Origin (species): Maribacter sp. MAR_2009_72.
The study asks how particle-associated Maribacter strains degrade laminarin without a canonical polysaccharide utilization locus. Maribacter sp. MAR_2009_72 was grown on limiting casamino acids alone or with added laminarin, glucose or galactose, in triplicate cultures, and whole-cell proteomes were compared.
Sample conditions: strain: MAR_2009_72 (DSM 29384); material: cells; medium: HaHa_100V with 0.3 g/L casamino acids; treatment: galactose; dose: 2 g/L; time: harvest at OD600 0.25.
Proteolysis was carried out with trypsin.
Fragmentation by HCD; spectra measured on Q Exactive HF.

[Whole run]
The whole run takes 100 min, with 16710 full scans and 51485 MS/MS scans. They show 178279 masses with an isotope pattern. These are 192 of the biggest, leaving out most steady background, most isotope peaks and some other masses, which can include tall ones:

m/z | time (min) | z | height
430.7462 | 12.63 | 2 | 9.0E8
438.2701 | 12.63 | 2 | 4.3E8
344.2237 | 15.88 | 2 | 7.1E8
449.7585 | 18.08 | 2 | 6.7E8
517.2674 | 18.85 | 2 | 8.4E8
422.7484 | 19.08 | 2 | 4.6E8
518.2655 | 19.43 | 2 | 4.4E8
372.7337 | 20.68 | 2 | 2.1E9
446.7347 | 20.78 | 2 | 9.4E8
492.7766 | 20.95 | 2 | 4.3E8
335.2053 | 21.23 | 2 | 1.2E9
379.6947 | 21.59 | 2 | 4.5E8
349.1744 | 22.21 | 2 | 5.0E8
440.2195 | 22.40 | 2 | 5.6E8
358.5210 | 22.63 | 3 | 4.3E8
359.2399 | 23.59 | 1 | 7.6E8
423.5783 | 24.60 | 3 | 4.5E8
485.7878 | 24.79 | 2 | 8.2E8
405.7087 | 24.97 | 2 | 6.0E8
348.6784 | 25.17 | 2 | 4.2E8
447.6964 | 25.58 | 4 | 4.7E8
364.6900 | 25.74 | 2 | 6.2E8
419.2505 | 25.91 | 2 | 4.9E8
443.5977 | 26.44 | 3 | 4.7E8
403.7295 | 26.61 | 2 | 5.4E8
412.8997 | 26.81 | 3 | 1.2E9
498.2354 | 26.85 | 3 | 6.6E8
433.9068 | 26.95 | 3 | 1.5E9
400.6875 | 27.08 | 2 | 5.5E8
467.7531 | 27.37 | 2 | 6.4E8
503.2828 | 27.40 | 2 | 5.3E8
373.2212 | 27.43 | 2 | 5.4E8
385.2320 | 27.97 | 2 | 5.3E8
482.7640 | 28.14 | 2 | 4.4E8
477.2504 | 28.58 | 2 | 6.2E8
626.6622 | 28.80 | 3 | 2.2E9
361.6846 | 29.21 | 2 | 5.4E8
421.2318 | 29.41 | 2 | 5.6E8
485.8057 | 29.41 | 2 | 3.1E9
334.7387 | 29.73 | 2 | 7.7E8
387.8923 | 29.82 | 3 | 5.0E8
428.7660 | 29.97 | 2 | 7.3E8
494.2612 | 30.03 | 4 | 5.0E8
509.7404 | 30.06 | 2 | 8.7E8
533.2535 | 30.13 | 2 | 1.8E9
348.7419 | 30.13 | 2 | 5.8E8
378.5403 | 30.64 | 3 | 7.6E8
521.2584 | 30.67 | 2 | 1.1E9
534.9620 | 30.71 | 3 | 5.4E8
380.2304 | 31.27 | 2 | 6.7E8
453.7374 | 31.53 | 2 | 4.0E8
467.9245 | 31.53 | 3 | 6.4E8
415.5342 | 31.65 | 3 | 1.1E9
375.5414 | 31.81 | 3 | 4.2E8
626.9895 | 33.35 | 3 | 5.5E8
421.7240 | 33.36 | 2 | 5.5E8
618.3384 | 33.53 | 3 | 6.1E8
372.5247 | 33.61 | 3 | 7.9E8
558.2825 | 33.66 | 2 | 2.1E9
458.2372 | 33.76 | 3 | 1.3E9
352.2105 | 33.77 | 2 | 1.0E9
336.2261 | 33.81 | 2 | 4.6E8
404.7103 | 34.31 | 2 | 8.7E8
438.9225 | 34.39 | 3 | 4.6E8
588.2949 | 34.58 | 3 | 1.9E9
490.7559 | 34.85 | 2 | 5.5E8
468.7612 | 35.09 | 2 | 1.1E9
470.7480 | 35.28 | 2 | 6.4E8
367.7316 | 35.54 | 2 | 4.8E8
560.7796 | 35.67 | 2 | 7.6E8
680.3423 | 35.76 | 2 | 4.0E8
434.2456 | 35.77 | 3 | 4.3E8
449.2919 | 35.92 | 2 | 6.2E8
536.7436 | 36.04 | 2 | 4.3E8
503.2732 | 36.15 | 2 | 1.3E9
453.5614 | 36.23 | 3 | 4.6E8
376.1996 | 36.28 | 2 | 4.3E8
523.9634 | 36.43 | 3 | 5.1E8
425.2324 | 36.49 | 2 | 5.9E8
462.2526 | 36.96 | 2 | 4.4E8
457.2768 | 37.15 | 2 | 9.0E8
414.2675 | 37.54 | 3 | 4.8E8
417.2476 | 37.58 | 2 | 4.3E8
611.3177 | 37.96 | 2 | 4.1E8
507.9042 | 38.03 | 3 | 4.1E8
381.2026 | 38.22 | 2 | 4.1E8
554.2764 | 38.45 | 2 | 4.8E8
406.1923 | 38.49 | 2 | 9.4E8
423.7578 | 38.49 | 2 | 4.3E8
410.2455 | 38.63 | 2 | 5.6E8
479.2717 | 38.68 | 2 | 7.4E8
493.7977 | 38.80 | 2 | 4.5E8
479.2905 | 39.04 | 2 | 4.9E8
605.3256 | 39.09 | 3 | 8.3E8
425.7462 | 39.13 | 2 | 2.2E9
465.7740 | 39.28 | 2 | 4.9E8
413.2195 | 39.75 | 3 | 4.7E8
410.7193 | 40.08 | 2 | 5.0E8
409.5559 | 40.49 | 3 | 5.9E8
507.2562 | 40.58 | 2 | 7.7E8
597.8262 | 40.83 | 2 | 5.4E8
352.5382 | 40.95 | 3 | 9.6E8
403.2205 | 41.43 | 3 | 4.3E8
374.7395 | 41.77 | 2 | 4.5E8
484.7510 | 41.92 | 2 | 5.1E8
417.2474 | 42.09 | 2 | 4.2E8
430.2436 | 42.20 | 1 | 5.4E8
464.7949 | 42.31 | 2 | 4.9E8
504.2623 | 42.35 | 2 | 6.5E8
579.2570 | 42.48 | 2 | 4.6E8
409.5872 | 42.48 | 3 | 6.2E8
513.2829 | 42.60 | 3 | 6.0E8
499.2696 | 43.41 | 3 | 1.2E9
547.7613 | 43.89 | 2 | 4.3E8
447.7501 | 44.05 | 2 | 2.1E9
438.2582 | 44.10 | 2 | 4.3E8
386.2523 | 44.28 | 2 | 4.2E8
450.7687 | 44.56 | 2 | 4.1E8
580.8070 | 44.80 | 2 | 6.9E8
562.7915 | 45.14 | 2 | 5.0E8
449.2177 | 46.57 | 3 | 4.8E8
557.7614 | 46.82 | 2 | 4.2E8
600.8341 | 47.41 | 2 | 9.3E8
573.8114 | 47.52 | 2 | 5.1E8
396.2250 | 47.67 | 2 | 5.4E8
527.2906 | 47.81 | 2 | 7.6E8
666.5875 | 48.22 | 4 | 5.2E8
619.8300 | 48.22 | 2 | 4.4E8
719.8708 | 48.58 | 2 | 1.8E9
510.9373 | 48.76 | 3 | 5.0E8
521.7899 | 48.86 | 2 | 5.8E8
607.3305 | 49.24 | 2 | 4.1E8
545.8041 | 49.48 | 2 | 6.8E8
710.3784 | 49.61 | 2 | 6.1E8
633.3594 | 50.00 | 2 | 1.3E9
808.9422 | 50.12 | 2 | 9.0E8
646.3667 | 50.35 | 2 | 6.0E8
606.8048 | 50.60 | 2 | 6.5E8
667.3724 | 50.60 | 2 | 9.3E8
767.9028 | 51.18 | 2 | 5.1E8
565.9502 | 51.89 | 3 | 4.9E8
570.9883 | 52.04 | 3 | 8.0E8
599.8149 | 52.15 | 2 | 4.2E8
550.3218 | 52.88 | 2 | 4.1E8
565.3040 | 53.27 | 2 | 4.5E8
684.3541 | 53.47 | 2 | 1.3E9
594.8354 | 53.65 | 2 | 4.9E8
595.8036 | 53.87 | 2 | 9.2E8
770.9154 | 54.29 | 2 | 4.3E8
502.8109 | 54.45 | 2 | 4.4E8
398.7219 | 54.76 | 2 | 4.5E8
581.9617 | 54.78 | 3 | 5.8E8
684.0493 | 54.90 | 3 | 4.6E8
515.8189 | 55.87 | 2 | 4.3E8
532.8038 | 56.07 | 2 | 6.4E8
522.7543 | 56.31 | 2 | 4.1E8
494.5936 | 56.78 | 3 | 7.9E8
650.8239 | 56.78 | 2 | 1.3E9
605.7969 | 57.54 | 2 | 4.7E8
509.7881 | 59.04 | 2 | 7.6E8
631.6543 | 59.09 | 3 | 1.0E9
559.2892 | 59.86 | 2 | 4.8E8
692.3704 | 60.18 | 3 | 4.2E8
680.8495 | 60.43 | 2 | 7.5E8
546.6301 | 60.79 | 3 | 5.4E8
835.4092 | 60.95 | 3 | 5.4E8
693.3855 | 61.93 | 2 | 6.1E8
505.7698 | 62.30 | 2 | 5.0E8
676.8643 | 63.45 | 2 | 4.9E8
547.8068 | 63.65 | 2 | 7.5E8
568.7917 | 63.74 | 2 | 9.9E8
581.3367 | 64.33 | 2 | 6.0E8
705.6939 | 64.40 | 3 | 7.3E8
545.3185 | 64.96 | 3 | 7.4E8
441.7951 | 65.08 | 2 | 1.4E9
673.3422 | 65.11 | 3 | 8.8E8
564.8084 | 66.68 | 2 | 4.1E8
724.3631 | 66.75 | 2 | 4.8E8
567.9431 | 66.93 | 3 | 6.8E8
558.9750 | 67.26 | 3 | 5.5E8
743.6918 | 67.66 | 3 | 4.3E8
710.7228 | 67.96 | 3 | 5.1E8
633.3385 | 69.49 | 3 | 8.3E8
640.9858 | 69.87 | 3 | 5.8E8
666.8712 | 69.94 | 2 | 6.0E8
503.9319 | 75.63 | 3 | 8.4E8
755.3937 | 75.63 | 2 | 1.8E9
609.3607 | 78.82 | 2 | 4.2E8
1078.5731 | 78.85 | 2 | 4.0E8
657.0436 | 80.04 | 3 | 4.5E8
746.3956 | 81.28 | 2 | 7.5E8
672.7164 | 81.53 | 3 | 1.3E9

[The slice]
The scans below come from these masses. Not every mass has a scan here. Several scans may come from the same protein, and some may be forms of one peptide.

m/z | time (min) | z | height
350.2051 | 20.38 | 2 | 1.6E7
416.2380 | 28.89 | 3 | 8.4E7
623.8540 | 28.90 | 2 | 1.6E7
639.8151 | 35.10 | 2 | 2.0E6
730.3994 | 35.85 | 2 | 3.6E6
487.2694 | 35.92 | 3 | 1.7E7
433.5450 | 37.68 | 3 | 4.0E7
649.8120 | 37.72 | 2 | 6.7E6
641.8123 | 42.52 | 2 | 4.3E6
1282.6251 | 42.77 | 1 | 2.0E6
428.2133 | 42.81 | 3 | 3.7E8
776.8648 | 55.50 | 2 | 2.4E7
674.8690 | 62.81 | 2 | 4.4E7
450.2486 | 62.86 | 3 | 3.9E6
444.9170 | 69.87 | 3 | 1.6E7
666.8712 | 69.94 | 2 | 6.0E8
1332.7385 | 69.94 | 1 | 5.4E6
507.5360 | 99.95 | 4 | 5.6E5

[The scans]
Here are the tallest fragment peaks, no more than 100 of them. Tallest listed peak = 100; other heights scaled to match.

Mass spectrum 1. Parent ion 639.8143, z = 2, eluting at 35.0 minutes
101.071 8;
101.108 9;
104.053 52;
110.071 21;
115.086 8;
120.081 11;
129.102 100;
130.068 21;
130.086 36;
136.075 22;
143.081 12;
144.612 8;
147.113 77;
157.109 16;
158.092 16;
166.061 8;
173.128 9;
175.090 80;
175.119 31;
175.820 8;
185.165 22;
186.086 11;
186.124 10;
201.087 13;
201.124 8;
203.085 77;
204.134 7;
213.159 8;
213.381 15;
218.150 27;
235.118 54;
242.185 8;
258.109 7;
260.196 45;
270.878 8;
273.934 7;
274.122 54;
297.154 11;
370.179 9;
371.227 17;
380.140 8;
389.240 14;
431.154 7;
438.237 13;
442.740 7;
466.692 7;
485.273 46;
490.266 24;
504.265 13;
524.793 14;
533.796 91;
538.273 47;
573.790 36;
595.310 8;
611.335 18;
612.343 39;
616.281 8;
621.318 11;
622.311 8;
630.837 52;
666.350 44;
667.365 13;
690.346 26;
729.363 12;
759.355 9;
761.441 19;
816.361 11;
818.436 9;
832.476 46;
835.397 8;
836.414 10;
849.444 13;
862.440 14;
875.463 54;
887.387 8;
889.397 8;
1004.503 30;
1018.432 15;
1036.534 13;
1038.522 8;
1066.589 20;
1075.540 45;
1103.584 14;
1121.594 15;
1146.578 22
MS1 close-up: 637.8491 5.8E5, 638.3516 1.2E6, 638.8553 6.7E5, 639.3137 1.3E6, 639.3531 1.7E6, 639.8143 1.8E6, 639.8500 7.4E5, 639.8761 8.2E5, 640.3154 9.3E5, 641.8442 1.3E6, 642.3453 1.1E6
Candidates:
- MAAEGKWDELK via the M+1 peak, probability 0.99
Peak identities: [(147.113, "y1"), (260.196, "y2"), (389.240, "y3"), (504.265, "y4"), (690.346, "y5"), (818.436, "y6"), (875.463, "y7"), (438.237, "y7^2"), (1004.503, "y8"), (1075.540, "y9"), (538.273, "y9^2"), (1146.578, "y10"), (573.790, "y10^2"), (203.085, "b2"), (274.122, "b3"), (1018.432, "b9"), (129.102, "y1-H2O"), (130.086, "y1-NH3"), (242.185, "y2-H2O"), (371.227, "y3-H2O"), (175.090, "a2"), (258.109, "int AEG"), (431.154, "int WDE"), (101.108, "immonium K"), (104.053, "immonium M")]

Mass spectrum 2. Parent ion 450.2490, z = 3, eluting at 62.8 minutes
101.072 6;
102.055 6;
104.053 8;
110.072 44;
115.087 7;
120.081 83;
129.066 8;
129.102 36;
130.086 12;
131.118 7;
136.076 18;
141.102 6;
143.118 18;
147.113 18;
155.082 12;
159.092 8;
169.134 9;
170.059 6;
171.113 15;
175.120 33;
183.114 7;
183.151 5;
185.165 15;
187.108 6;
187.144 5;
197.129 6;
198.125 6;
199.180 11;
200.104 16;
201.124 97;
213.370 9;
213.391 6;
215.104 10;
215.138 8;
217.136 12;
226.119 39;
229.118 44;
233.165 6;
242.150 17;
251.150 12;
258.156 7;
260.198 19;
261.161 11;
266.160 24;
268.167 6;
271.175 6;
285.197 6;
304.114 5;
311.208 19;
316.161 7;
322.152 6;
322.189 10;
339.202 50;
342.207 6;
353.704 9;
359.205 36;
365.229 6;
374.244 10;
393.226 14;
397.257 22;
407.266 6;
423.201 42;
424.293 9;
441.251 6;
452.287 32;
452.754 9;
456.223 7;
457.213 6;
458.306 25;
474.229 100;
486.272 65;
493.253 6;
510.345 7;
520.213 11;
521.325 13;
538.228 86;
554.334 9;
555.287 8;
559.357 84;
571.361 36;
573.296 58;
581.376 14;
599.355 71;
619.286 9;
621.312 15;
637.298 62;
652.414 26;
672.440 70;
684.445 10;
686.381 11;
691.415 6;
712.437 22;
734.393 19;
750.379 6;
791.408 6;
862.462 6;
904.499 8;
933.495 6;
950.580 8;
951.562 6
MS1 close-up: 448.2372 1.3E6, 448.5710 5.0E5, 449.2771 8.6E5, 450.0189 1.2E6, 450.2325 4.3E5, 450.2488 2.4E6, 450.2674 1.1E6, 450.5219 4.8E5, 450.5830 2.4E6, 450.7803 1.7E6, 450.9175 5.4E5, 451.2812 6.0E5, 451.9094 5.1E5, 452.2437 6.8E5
Candidates:
- LPGALFIVDTM[Oxidation]R, probability 0.99
Peak identities: [(175.120, "y1"), (322.152, "y2"), (423.201, "y3"), (538.228, "y4"), (637.298, "y5"), (750.379, "y6"), (268.167, "b3"), (339.202, "b4"), (452.287, "b5"), (599.355, "b6"), (712.437, "b7"), (258.156, "y2-CH4SO"), (359.205, "y3-CH4SO"), (474.229, "y4-CH4SO"), (520.213, "y4-H2O"), (573.296, "y5-CH4SO"), (619.286, "y5-H2O"), (686.381, "y6-CH4SO"), (183.151, "a2"), (311.208, "a4"), (424.293, "a5"), (571.361, "a6"), (684.445, "a7"), (226.119, "int PGA"), (242.150, "int GAL"), (374.244, "int LFI"), (486.272, "int PGALF"), (104.053, "immonium M"), (120.081, "immonium F")]

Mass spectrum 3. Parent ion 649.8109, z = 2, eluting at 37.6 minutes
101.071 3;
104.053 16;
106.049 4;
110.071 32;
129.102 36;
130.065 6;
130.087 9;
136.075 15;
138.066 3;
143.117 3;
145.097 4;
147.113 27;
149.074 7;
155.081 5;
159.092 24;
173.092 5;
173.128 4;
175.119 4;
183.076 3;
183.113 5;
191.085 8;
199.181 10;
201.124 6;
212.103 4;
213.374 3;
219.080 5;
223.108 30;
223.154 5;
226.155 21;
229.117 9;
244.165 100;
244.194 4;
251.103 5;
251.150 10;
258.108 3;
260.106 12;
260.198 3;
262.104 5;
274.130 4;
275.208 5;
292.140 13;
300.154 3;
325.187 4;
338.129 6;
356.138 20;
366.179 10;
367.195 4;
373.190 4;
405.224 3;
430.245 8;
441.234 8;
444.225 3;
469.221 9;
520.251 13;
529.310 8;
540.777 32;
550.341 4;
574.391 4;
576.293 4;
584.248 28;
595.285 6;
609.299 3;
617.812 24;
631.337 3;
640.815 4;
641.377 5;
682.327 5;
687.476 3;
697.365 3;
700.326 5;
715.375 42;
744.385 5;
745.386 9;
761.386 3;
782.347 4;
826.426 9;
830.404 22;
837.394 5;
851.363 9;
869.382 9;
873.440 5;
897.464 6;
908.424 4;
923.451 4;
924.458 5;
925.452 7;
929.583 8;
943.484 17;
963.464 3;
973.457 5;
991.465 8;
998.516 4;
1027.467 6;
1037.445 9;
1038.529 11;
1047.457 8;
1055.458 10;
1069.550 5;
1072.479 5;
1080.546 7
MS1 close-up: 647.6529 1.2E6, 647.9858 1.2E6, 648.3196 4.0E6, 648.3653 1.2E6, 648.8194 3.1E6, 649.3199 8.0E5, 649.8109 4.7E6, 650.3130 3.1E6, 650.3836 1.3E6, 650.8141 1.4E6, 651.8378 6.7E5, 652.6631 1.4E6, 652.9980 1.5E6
Candidates:
- M[Oxidation]AHLDPTSWPK, probability 0.99
Peak identities: [(147.113, "y1"), (244.165, "y2"), (430.245, "y3"), (715.375, "y6"), (830.404, "y7"), (943.484, "y8"), (1080.546, "y9"), (540.777, "y9^2"), (576.293, "y10^2"), (219.080, "b2"), (356.138, "b3"), (469.221, "b4"), (584.248, "b5"), (782.347, "b7"), (869.382, "b8"), (1055.458, "b9"), (129.102, "y1-H2O"), (130.087, "y1-NH3"), (226.155, "y2-H2O"), (697.365, "y6-H2O"), (155.081, "b2-CH4SO"), (292.140, "b3-CH4SO"), (338.129, "b3-H2O"), (405.224, "b4-CH4SO"), (520.251, "b5-CH4SO"), (851.363, "b8-H2O"), (991.465, "b9-CH4SO"), (1037.445, "b9-H2O"), (191.085, "a2"), (1027.467, "a9"), (617.812, "prec-CH4SO^2"), (201.124, "int LD-CO"), (223.154, "int HL-CO"), (229.117, "int LD"), (251.150, "int HL"), (366.179, "int HLD"), (104.053, "immonium M"), (110.071, "immonium H"), (159.092, "immonium W")]

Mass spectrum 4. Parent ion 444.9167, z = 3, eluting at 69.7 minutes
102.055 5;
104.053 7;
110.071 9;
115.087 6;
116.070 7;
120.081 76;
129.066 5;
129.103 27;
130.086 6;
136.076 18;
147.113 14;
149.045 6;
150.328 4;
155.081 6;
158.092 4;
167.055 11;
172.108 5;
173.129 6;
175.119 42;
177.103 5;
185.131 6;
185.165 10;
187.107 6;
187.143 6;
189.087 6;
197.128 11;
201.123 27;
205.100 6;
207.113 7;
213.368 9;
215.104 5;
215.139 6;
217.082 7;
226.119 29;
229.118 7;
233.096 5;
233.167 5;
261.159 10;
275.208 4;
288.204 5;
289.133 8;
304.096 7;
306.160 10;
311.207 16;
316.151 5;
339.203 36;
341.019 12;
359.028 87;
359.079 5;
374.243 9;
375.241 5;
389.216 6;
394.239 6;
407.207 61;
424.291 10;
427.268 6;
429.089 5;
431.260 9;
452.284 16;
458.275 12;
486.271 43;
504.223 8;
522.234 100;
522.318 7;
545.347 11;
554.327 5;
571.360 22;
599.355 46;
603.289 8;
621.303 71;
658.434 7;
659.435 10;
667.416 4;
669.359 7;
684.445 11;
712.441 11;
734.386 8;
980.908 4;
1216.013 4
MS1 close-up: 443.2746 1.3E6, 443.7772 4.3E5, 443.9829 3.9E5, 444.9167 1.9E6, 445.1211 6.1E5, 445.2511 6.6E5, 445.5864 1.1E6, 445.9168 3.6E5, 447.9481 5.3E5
Against scan 2, this peptide measures about 16.00 Da lighter. Recurring here: that scan's b4, b5, b6, b7 and y1. Shifted by that mass: that scan's y2 to 306.160, y3 to 407.207, y4 to 522.234, y5 to 621.303, y6 to 734.386.
Candidates:
- LPGALFIVDTMR, probability 0.99
Peak identities: [(175.119, "y1"), (306.160, "y2"), (407.207, "y3"), (522.234, "y4"), (621.303, "y5"), (734.386, "y6"), (339.203, "b4"), (452.284, "b5"), (599.355, "b6"), (712.441, "b7"), (158.092, "y1-NH3"), (289.133, "y2-NH3"), (504.223, "y4-H2O"), (603.289, "y5-H2O"), (311.207, "a4"), (424.291, "a5"), (571.360, "a6"), (684.445, "a7"), (129.066, "int GA"), (155.081, "int PG"), (187.107, "int VD-CO"), (189.087, "int DT-CO"), (205.100, "int TM-CO"), (215.104, "int VD"), (217.082, "int DT"), (226.119, "int PGA"), (233.096, "int TM"), (233.167, "int LF-CO"), (261.159, "int LF"), (316.151, "int VDT"), (374.243, "int LFI"), (389.216, "int GALF"), (486.271, "int PGALF"), (104.053, "immonium M"), (120.081, "immonium F")]

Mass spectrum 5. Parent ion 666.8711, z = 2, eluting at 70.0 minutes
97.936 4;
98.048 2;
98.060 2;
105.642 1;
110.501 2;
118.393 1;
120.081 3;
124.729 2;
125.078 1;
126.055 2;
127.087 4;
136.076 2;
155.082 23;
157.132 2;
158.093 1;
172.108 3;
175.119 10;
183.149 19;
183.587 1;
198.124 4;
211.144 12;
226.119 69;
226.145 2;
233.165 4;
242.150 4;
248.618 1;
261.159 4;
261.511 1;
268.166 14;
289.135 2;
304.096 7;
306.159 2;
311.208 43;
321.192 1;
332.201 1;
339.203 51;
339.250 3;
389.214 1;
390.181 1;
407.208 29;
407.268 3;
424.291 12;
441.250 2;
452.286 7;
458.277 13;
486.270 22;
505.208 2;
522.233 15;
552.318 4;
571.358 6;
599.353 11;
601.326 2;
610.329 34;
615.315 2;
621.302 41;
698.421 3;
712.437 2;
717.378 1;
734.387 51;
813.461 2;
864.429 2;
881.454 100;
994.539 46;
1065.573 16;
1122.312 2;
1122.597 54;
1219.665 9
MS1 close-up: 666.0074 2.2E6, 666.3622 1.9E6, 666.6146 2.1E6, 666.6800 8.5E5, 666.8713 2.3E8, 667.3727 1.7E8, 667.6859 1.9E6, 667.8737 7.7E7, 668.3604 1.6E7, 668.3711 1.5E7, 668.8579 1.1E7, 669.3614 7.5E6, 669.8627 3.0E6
Same neutral mass as scan 4, in a different charge state and at about the same time. Shared peaks include scan 4's b6, b7, y1, y2, y3, y4, y5 and y6.
Candidates:
- LPGALFIVDTMR, probability 0.99
Peak identities: [(175.119, "y1"), (306.159, "y2"), (407.208, "y3"), (522.233, "y4"), (621.302, "y5"), (734.387, "y6"), (881.454, "y7"), (994.539, "y8"), (1065.573, "y9"), (1122.597, "y10"), (610.329, "y11^2"), (211.144, "b2"), (268.166, "b3"), (339.203, "b4"), (452.286, "b5"), (599.353, "b6"), (712.437, "b7"), (158.093, "y1-NH3"), (289.135, "y2-NH3"), (390.181, "y3-NH3"), (505.208, "y4-NH3"), (864.429, "y7-NH3"), (601.326, "y11-H2O^2"), (321.192, "b4-H2O"), (183.149, "a2"), (311.208, "a4"), (424.291, "a5"), (571.358, "a6"), (127.087, "int PG-CO"), (155.082, "int PG"), (226.119, "int PGA"), (233.165, "int LF-CO"), (242.150, "int GAL"), (261.159, "int LF"), (486.270, "int PGALF"), (120.081, "immonium F")]

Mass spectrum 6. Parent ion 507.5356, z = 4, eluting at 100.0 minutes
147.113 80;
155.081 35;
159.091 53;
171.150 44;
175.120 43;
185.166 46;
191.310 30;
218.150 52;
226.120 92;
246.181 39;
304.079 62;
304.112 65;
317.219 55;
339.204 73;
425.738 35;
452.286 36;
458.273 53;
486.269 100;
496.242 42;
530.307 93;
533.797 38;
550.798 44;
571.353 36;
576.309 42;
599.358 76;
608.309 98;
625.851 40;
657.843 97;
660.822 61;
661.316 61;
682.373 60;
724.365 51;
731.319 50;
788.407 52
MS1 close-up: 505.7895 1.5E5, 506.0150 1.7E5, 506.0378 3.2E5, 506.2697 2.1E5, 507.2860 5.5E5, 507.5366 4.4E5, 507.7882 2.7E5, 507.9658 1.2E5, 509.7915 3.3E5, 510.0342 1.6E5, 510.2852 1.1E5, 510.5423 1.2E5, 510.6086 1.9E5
Candidates:
- LPGALFIVDTM[Oxidation]REHIAVK via the M+1 peak, probability 0.99
Peak identities: [(147.113, "y1"), (246.181, "y2"), (317.219, "y3"), (550.798, "y9^2"), (608.309, "y10^2"), (657.843, "y11^2"), (339.204, "b4"), (452.286, "b5"), (599.358, "b6"), (576.309, "y10-CH4SO^2"), (625.851, "y11-CH4SO^2"), (226.120, "int PGA"), (486.269, "int PGALF")]

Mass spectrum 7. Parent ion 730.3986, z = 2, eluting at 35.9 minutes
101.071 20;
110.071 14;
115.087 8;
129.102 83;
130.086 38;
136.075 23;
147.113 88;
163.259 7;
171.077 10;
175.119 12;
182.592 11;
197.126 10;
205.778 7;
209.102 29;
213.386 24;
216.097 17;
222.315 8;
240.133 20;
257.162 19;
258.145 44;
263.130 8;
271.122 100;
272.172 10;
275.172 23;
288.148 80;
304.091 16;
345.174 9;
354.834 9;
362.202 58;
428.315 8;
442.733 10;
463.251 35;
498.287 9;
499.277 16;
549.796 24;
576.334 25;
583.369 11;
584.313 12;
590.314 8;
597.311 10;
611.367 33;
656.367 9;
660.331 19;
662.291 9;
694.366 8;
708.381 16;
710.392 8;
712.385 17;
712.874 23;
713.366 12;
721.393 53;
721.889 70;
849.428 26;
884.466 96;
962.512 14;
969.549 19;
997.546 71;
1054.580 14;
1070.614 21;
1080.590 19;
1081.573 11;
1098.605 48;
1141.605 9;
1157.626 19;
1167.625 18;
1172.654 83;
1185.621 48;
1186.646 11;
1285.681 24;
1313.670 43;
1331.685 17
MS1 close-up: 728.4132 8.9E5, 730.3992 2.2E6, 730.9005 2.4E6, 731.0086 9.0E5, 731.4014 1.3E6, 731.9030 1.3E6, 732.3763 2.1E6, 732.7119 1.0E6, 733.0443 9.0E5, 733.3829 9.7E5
Candidates:
- MRPLISGELTSQK, probability 0.99
Peak identities: [(147.113, "y1"), (275.172, "y2"), (362.202, "y3"), (463.251, "y4"), (576.334, "y5"), (849.428, "y8"), (962.512, "y9"), (1172.654, "y11"), (288.148, "b2"), (498.287, "b4"), (611.367, "b5"), (884.466, "b8"), (442.733, "b8^2"), (997.546, "b9"), (499.277, "b9^2"), (1098.605, "b10"), (549.796, "b10^2"), (1185.621, "b11"), (1313.670, "b12"), (129.102, "y1-H2O"), (130.086, "y1-NH3"), (257.162, "y2-H2O"), (258.145, "y2-NH3"), (345.174, "y3-NH3"), (656.367, "y12-NH3^2"), (271.122, "b2-NH3"), (1080.590, "b10-H2O"), (1081.573, "b10-NH3"), (1167.625, "b11-H2O"), (584.313, "b11-H2O^2"), (583.369, "a5"), (969.549, "a9"), (1157.626, "a11"), (1285.681, "a12"), (721.393, "prec-H2O^2"), (721.889, "prec-NH3^2"), (216.097, "int SQ"), (101.071, "immonium Q")]

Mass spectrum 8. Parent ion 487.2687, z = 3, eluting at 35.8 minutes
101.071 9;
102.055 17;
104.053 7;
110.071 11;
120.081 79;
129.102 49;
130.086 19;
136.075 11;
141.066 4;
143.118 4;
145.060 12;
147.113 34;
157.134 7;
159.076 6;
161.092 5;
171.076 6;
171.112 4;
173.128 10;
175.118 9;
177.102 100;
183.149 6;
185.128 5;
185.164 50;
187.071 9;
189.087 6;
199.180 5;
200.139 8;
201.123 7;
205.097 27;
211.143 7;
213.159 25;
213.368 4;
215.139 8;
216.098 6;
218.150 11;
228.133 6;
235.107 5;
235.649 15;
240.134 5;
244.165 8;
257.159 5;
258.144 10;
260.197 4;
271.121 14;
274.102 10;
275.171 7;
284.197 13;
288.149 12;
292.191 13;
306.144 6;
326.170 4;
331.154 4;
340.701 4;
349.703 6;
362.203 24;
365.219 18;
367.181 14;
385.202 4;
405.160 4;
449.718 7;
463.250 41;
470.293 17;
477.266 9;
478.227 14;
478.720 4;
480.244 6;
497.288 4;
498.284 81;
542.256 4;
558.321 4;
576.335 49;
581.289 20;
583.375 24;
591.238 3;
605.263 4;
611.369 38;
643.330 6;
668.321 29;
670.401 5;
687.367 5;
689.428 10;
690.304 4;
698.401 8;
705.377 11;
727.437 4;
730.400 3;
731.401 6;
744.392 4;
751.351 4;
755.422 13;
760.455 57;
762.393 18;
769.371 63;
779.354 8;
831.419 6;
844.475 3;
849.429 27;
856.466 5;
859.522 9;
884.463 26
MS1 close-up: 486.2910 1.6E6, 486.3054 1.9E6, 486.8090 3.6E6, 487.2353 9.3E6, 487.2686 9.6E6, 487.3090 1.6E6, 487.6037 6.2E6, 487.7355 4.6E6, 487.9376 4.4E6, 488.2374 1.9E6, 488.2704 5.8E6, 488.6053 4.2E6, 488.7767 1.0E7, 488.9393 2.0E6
Same neutral mass as scan 7, in a different charge state and at about the same time. The peaks in common include that scan's b5, b8, y1, y2, y3, y4, y5 and y8.
Candidates:
- MRPLISGELTSQK, probability 0.99
Peak identities: [(147.113, "y1"), (275.171, "y2"), (362.203, "y3"), (463.250, "y4"), (576.335, "y5"), (705.377, "y6"), (762.393, "y7"), (849.429, "y8"), (288.149, "b2"), (385.202, "b3"), (498.284, "b4"), (611.369, "b5"), (698.401, "b6"), (349.703, "b6^2"), (755.422, "b7"), (884.463, "b8"), (129.102, "y1-H2O"), (130.086, "y1-NH3"), (257.159, "y2-H2O"), (258.144, "y2-NH3"), (558.321, "y5-H2O"), (687.367, "y6-H2O"), (744.392, "y7-H2O"), (831.419, "y8-H2O"), (271.121, "b2-NH3"), (340.701, "b6-H2O^2"), (470.293, "a4"), (583.375, "a5"), (856.466, "a8"), (730.400, "prec^2"), (274.102, "int SGE"), (101.071, "immonium Q"), (102.055, "immonium E"), (104.053, "immonium M")]
Probably mixed in: GFTSTDFAK (2+, m/z 487.23): b2 205.097, y2 218.150, b3 306.144, y3 365.219, y4 480.244, y5 581.289, y6 668.321, y7 769.371

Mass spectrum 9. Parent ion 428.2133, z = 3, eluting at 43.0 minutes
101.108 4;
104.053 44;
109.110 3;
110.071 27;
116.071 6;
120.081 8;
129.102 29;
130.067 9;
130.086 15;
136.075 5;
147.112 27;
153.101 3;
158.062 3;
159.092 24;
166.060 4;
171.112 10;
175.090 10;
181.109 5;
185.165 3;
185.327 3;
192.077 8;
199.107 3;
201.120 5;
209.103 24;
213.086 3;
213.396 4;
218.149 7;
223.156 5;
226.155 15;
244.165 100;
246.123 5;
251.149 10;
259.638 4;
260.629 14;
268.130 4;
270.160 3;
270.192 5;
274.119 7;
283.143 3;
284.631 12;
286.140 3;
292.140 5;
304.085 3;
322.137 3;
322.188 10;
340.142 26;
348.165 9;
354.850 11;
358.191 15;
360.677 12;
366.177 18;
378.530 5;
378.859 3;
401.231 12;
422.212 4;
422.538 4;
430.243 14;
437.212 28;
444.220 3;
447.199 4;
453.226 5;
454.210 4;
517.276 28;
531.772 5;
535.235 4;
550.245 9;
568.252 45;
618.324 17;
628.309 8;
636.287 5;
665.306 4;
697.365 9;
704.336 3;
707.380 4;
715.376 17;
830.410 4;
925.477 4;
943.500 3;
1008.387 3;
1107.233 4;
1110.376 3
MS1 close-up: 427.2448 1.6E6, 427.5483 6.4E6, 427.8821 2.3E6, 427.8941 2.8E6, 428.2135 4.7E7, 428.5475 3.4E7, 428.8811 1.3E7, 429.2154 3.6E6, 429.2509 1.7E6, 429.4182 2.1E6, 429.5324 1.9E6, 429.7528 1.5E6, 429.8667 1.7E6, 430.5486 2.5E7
Compared with scan 3, this peptide measures about 15.99 Da lighter. The peaks in common include that scan's y1, y2, y3, y6 and y7. Moved by the same mass: that scan's b3 to 340.142, b4 to 453.226, b5 to 568.252.
Candidates:
- MAHLDPTSWPK, probability 0.99
Peak identities: [(147.112, "y1"), (244.165, "y2"), (430.243, "y3"), (517.276, "y4"), (618.324, "y5"), (715.376, "y6"), (358.191, "y6^2"), (830.410, "y7"), (340.142, "b3"), (453.226, "b4"), (568.252, "b5"), (284.631, "b5^2"), (665.306, "b6"), (129.102, "y1-H2O"), (130.086, "y1-NH3"), (226.155, "y2-H2O"), (697.365, "y6-H2O"), (925.477, "y8-H2O"), (531.772, "y9-H2O^2"), (550.245, "b5-H2O"), (175.090, "a2"), (422.212, "prec-H2O^3"), (422.538, "prec-NH3^3"), (171.112, "int PT-CO"), (181.109, "int AH-CO"), (199.107, "int PT"), (209.103, "int AH"), (213.086, "int DP"), (223.156, "int HL-CO"), (246.123, "int SW-CO"), (251.149, "int HL"), (268.130, "int PTS-H2O"), (274.119, "int SW"), (286.140, "int PTS"), (322.188, "int AHL"), (366.177, "int HLD"), (437.212, "int AHLD"), (101.108, "immonium K"), (104.053, "immonium M"), (110.071, "immonium H"), (159.092, "immonium W")]

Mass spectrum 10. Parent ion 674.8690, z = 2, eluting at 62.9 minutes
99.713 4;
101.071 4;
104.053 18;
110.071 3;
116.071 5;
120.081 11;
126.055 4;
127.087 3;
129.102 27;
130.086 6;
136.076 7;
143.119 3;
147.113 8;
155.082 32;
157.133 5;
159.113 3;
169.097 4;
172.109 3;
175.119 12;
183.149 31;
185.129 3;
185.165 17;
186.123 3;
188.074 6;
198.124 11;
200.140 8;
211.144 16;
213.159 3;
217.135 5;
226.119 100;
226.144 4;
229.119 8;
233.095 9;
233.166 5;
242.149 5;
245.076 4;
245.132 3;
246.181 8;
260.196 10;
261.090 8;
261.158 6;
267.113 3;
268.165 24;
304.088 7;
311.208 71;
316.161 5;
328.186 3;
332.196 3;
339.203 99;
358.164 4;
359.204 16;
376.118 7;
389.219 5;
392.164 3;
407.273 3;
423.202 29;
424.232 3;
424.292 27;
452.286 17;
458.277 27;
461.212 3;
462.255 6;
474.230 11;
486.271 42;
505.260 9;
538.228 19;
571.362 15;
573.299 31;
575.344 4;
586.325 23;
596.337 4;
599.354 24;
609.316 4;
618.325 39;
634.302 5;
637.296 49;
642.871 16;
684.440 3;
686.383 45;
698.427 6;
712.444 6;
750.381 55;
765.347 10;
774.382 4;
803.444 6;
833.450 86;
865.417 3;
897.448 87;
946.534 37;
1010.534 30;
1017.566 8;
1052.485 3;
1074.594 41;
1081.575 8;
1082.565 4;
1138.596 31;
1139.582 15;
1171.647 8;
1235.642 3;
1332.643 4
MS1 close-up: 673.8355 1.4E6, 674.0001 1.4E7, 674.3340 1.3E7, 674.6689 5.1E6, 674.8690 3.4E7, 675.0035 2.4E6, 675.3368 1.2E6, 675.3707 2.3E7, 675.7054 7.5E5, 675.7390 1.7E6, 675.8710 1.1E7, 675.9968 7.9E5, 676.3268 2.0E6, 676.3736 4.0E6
Same neutral mass as scan 2, at another charge and at about the same time. Shared peaks include that scan's b5, b6, b7, y1, y3, y4, y5 and y6.
Candidates:
- LPGALFIVDTM[Oxidation]R, probability 0.99
Peak identities: [(175.119, "y1"), (423.202, "y3"), (538.228, "y4"), (637.296, "y5"), (750.381, "y6"), (897.448, "y7"), (1010.534, "y8"), (1081.575, "y9"), (1138.596, "y10"), (1235.642, "y11"), (618.325, "y11^2"), (211.144, "b2"), (268.165, "b3"), (339.203, "b4"), (452.286, "b5"), (599.354, "b6"), (712.444, "b7"), (359.204, "y3-CH4SO"), (474.230, "y4-CH4SO"), (573.299, "y5-CH4SO"), (686.383, "y6-CH4SO"), (833.450, "y7-CH4SO"), (946.534, "y8-CH4SO"), (1017.566, "y9-CH4SO"), (1074.594, "y10-CH4SO"), (1171.647, "y11-CH4SO"), (586.325, "y11-CH4SO^2"), (609.316, "y11-H2O^2"), (183.149, "a2"), (311.208, "a4"), (424.292, "a5"), (571.362, "a6"), (684.440, "a7"), (642.871, "prec-CH4SO^2"), (226.119, "int PGA"), (242.149, "int GAL"), (328.186, "int IVD"), (332.196, "int ALF"), (389.219, "int GALF"), (486.271, "int PGALF"), (104.053, "immonium M"), (120.081, "immonium F")]

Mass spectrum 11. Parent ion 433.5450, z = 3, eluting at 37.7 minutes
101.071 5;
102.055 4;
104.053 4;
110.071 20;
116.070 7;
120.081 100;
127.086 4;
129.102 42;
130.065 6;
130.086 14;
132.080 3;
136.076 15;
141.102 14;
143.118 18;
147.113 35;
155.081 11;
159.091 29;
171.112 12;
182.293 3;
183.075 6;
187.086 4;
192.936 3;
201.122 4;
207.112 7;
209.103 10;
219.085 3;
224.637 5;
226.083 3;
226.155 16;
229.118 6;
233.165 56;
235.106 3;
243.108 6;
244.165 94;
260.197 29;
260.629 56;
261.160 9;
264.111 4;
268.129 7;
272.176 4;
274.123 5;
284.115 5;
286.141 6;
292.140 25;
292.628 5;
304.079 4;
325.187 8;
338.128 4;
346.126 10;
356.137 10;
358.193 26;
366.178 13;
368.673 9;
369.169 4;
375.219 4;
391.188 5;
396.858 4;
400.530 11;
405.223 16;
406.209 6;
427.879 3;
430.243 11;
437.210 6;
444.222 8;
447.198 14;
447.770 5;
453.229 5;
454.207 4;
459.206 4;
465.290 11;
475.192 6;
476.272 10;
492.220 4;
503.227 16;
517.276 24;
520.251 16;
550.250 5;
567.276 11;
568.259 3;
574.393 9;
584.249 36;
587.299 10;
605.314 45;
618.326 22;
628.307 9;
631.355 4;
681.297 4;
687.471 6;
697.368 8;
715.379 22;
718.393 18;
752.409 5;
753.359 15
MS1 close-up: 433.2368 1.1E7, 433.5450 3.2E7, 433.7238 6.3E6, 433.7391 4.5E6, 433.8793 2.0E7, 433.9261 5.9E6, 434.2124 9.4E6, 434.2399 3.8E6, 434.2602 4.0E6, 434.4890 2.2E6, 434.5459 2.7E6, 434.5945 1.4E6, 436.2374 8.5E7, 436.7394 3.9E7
The same neutral mass as scan 3, at another charge and at about the same time. The peaks in common include that scan's b3, b5, y1, y2, y3 and y6.
Candidates:
- M[Oxidation]AHLDPTSWPK, probability 0.99
Peak identities: [(147.113, "y1"), (244.165, "y2"), (430.243, "y3"), (517.276, "y4"), (618.326, "y5"), (715.379, "y6"), (358.193, "y6^2"), (356.137, "b3"), (584.249, "b5"), (292.628, "b5^2"), (681.297, "b6"), (129.102, "y1-H2O"), (130.086, "y1-NH3"), (226.155, "y2-H2O"), (207.112, "y3-NH3^2"), (697.368, "y6-H2O"), (155.081, "b2-CH4SO"), (292.140, "b3-CH4SO"), (338.128, "b3-H2O"), (405.223, "b4-CH4SO"), (520.251, "b5-CH4SO"), (268.129, "int PTS-H2O"), (286.141, "int PTS"), (366.178, "int HLD"), (437.210, "int AHLD"), (104.053, "immonium M"), (110.071, "immonium H"), (159.091, "immonium W")]

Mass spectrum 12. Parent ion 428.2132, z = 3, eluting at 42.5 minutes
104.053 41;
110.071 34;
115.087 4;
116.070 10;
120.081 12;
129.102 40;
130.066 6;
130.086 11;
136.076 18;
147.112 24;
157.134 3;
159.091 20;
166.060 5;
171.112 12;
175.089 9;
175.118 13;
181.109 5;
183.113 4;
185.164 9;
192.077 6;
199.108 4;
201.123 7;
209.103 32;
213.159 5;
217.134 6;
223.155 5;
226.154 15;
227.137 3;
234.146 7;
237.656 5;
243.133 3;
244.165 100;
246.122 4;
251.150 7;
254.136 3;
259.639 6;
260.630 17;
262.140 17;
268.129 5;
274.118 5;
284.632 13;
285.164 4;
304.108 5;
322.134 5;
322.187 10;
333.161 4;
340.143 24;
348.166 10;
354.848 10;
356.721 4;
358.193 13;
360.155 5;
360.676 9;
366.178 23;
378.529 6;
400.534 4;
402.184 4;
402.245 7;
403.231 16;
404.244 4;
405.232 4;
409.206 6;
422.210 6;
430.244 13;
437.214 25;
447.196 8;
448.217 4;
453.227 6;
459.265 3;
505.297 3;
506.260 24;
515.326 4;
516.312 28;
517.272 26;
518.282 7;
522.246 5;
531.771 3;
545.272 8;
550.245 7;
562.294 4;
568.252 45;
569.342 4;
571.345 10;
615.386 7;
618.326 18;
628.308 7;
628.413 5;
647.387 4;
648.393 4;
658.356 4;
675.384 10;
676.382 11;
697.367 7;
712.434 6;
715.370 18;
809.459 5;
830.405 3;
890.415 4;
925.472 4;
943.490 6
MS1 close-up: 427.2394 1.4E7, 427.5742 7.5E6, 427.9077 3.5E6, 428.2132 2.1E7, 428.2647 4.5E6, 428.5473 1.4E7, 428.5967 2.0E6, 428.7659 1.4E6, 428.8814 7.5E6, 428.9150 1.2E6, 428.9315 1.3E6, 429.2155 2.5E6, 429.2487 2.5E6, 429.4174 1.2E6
The same precursor as scan 9. The peaks in common include that scan's y1, y2, y3, y4, y5, y6, y6^2 and y7.
Candidates:
- MAHLDPTSWPK, probability 0.99
Peak identities: [(147.112, "y1"), (244.165, "y2"), (430.244, "y3"), (517.272, "y4"), (618.326, "y5"), (715.370, "y6"), (358.193, "y6^2"), (830.405, "y7"), (943.490, "y8"), (340.143, "b3"), (453.227, "b4"), (568.252, "b5"), (284.632, "b5^2"), (333.161, "b6^2"), (129.102, "y1-H2O"), (130.086, "y1-NH3"), (226.154, "y2-H2O"), (227.137, "y2-NH3"), (697.367, "y6-H2O"), (925.472, "y8-H2O"), (531.771, "y9-H2O^2"), (322.134, "b3-H2O"), (550.245, "b5-H2O"), (175.089, "a2"), (422.210, "prec-H2O^3"), (171.112, "int PT-CO"), (181.109, "int AH-CO"), (199.108, "int PT"), (209.103, "int AH"), (223.155, "int HL-CO"), (246.122, "int SW-CO"), (251.150, "int HL"), (274.118, "int SW"), (322.187, "int AHL"), (366.178, "int HLD"), (437.214, "int AHLD"), (104.053, "immonium M"), (110.071, "immonium H"), (159.091, "immonium W")]
Probably mixed in: KVYGNLVPFDK (3+, m/z 427.24): y2 262.140, y3 409.206, y4 506.260, b5 562.294, b6 675.384

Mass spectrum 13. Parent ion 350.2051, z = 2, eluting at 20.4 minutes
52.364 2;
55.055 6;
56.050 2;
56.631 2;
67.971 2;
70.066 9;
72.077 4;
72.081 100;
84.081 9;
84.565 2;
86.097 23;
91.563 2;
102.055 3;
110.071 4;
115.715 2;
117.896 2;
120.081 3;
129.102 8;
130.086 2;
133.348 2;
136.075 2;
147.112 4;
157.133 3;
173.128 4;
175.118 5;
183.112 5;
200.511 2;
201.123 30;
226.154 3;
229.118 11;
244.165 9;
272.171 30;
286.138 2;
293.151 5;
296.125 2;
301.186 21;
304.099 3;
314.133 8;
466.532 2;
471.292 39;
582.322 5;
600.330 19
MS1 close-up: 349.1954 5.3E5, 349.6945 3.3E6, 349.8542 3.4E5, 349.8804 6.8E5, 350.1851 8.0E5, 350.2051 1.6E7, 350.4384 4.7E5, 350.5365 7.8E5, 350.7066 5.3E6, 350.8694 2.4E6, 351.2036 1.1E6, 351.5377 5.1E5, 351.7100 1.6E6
Candidates:
- VEGIGPK, probability 0.99
Peak identities: [(147.112, "y1"), (244.165, "y2"), (301.186, "y3"), (471.292, "y5"), (600.330, "y6"), (229.118, "b2"), (286.138, "b3"), (129.102, "y1-H2O"), (130.086, "y1-NH3"), (226.154, "y2-H2O"), (582.322, "y6-H2O"), (201.123, "a2"), (70.066, "immonium P"), (72.081, "immonium V"), (84.081, "immonium K-NH3"), (86.097, "immonium L/I"), (102.055, "immonium E")]

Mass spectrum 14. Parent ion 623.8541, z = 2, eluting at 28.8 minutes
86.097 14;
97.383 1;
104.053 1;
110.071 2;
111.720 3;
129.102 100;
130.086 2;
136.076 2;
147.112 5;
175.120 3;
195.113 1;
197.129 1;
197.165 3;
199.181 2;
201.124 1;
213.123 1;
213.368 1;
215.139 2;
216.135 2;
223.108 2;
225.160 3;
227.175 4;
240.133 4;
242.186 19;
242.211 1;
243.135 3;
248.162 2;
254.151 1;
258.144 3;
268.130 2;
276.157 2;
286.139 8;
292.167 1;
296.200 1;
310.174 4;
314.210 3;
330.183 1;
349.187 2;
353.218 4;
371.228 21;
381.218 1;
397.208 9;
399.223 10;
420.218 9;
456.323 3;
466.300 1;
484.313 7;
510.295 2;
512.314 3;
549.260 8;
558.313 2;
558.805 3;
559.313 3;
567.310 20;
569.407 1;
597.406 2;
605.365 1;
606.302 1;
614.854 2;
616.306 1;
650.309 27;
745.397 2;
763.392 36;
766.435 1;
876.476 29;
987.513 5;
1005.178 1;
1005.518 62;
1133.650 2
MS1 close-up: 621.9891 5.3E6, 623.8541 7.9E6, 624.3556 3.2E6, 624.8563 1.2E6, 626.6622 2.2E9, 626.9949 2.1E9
Candidates:
- IKEILTEASSR, probability 0.99
Peak identities: [(175.120, "y1"), (420.218, "y4"), (549.260, "y5"), (650.309, "y6"), (763.392, "y7"), (876.476, "y8"), (1005.518, "y9"), (567.310, "y10^2"), (242.186, "b2"), (371.228, "b3"), (484.313, "b4"), (987.513, "y9-H2O"), (225.160, "b2-NH3"), (353.218, "b3-H2O"), (466.300, "b4-H2O"), (197.129, "int LT-H2O"), (199.181, "int IL-CO"), (215.139, "int LT"), (227.175, "int IL"), (240.133, "int KE-H2O"), (243.135, "int EI"), (258.144, "int KE"), (86.097, "immonium L/I")]

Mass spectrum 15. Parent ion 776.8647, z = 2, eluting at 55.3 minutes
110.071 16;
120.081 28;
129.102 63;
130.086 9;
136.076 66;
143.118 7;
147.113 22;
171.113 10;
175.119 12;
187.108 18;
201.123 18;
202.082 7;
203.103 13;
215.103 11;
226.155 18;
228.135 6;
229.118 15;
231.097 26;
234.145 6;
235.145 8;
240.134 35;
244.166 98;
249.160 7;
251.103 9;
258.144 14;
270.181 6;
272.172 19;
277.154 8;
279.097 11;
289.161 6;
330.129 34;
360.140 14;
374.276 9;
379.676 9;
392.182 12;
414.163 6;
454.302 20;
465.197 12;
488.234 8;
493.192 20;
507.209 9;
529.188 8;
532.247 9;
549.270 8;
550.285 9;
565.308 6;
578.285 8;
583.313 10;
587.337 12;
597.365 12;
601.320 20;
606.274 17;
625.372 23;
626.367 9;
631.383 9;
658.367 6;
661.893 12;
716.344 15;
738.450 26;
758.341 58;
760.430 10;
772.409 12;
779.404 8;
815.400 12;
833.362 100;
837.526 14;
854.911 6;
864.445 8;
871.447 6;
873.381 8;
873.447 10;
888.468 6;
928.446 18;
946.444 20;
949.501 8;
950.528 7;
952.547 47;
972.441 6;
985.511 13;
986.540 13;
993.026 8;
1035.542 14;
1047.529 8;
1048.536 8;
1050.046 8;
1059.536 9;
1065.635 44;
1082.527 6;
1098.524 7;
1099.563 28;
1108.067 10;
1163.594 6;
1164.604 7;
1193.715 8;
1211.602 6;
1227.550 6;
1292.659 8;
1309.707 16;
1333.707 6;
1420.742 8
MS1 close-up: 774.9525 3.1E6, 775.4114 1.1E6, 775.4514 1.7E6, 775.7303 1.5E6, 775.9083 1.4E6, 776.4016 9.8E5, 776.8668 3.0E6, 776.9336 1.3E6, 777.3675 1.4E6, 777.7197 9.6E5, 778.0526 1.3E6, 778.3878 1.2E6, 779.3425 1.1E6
Candidates:
- DVDYLIPSNDDASK via the M+1 peak, probability 0.99
Peak identities: [(147.113, "y1"), (234.145, "y2"), (833.362, "y8"), (946.444, "y9"), (1059.536, "y10"), (215.103, "b2"), (330.129, "b3"), (493.192, "b4"), (606.274, "b5"), (129.102, "y1-H2O"), (130.086, "y1-NH3"), (187.108, "a2"), (465.197, "a4"), (578.285, "a5"), (392.182, "int DYL"), (414.163, "int PSND"), (529.188, "int PSNDD"), (136.076, "immonium Y")]

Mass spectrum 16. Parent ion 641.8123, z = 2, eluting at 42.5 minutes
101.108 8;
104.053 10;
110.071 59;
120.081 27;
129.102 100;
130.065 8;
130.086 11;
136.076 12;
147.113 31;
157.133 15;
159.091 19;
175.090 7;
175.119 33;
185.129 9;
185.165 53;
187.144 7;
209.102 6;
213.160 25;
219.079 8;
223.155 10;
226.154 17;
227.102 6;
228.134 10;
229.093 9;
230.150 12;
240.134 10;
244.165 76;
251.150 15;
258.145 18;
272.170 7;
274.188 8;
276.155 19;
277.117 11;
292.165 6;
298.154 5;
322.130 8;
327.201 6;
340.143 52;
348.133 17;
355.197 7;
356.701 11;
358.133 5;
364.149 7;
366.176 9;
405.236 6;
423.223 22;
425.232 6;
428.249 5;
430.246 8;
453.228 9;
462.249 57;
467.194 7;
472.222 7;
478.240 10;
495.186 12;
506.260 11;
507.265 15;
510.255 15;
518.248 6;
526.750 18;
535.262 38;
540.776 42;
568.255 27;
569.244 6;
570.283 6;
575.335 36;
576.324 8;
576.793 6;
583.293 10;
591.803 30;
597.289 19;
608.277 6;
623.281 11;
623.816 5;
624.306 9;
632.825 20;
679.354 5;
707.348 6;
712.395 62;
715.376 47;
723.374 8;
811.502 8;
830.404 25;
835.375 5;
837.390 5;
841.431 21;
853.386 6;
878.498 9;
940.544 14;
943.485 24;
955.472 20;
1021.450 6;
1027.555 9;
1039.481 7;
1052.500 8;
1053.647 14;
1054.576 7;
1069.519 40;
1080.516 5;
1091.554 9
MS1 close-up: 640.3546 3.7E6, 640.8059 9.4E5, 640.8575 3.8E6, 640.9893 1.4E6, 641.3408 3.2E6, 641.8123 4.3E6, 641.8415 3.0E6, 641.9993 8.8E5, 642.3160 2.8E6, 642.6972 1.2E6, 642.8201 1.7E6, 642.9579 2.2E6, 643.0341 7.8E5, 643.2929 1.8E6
Same neutral mass as scan 12, at another charge and at about the same time. Shared peaks include that scan's b4, b5, y1, y2, y3, y6, y7 and y8.
Candidates:
- MAHLDPTSWPK, probability 0.90
Peak identities: [(147.113, "y1"), (244.165, "y2"), (430.246, "y3"), (715.376, "y6"), (830.404, "y7"), (943.485, "y8"), (540.776, "y9^2"), (340.143, "b3"), (453.228, "b4"), (568.255, "b5"), (853.386, "b8"), (129.102, "y1-H2O"), (130.086, "y1-NH3"), (226.154, "y2-H2O"), (322.130, "b3-H2O"), (835.375, "b8-H2O"), (1021.450, "b9-H2O"), (175.090, "a2"), (425.232, "a4"), (366.176, "int HLD"), (472.222, "int PTSW"), (101.108, "immonium K"), (104.053, "immonium M"), (110.071, "immonium H"), (159.091, "immonium W")]

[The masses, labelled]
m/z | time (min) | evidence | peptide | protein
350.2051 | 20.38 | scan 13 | VEGIGPK | rpsB
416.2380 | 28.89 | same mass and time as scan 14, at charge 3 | IKEILTEASSR | rpsB
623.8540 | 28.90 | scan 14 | IKEILTEASSR | rpsB
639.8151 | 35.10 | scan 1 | MAAEGKWDELK via the M+1 peak | rpsB
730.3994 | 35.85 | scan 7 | MRPLISGELTSQK | -
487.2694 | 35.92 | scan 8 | MRPLISGELTSQK | -
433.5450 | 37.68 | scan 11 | M[Oxidation]AHLDPTSWPK | rpsB
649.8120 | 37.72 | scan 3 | M[Oxidation]AHLDPTSWPK | rpsB
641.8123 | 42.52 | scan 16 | MAHLDPTSWPK | rpsB
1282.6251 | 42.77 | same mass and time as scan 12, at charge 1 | MAHLDPTSWPK | rpsB
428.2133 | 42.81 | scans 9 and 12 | MAHLDPTSWPK | rpsB
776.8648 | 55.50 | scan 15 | DVDYLIPSNDDASK via the M+1 peak | rpsB
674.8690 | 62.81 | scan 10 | LPGALFIVDTM[Oxidation]R | rpsB
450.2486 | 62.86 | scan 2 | LPGALFIVDTM[Oxidation]R | rpsB
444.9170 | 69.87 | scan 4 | LPGALFIVDTMR | rpsB
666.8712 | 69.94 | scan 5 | LPGALFIVDTMR | rpsB
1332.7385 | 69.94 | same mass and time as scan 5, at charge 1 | LPGALFIVDTMR | rpsB
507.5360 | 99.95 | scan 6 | LPGALFIVDTM[Oxidation]REHIAVK via the M+1 peak | rpsB

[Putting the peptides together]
- Scans 1, 2, 3, 4, 5, 6, 9, 10, 11, 12, 13, 14, 15 and 16: 7 peptides of Small ribosomal subunit protein uS2 (rpsB, A0A1H4MRI2, Maribacter dokdonensis). These scans cover residues 157-174, 195-208, 301-307, 331-352 and 356-366 of its 377 residues.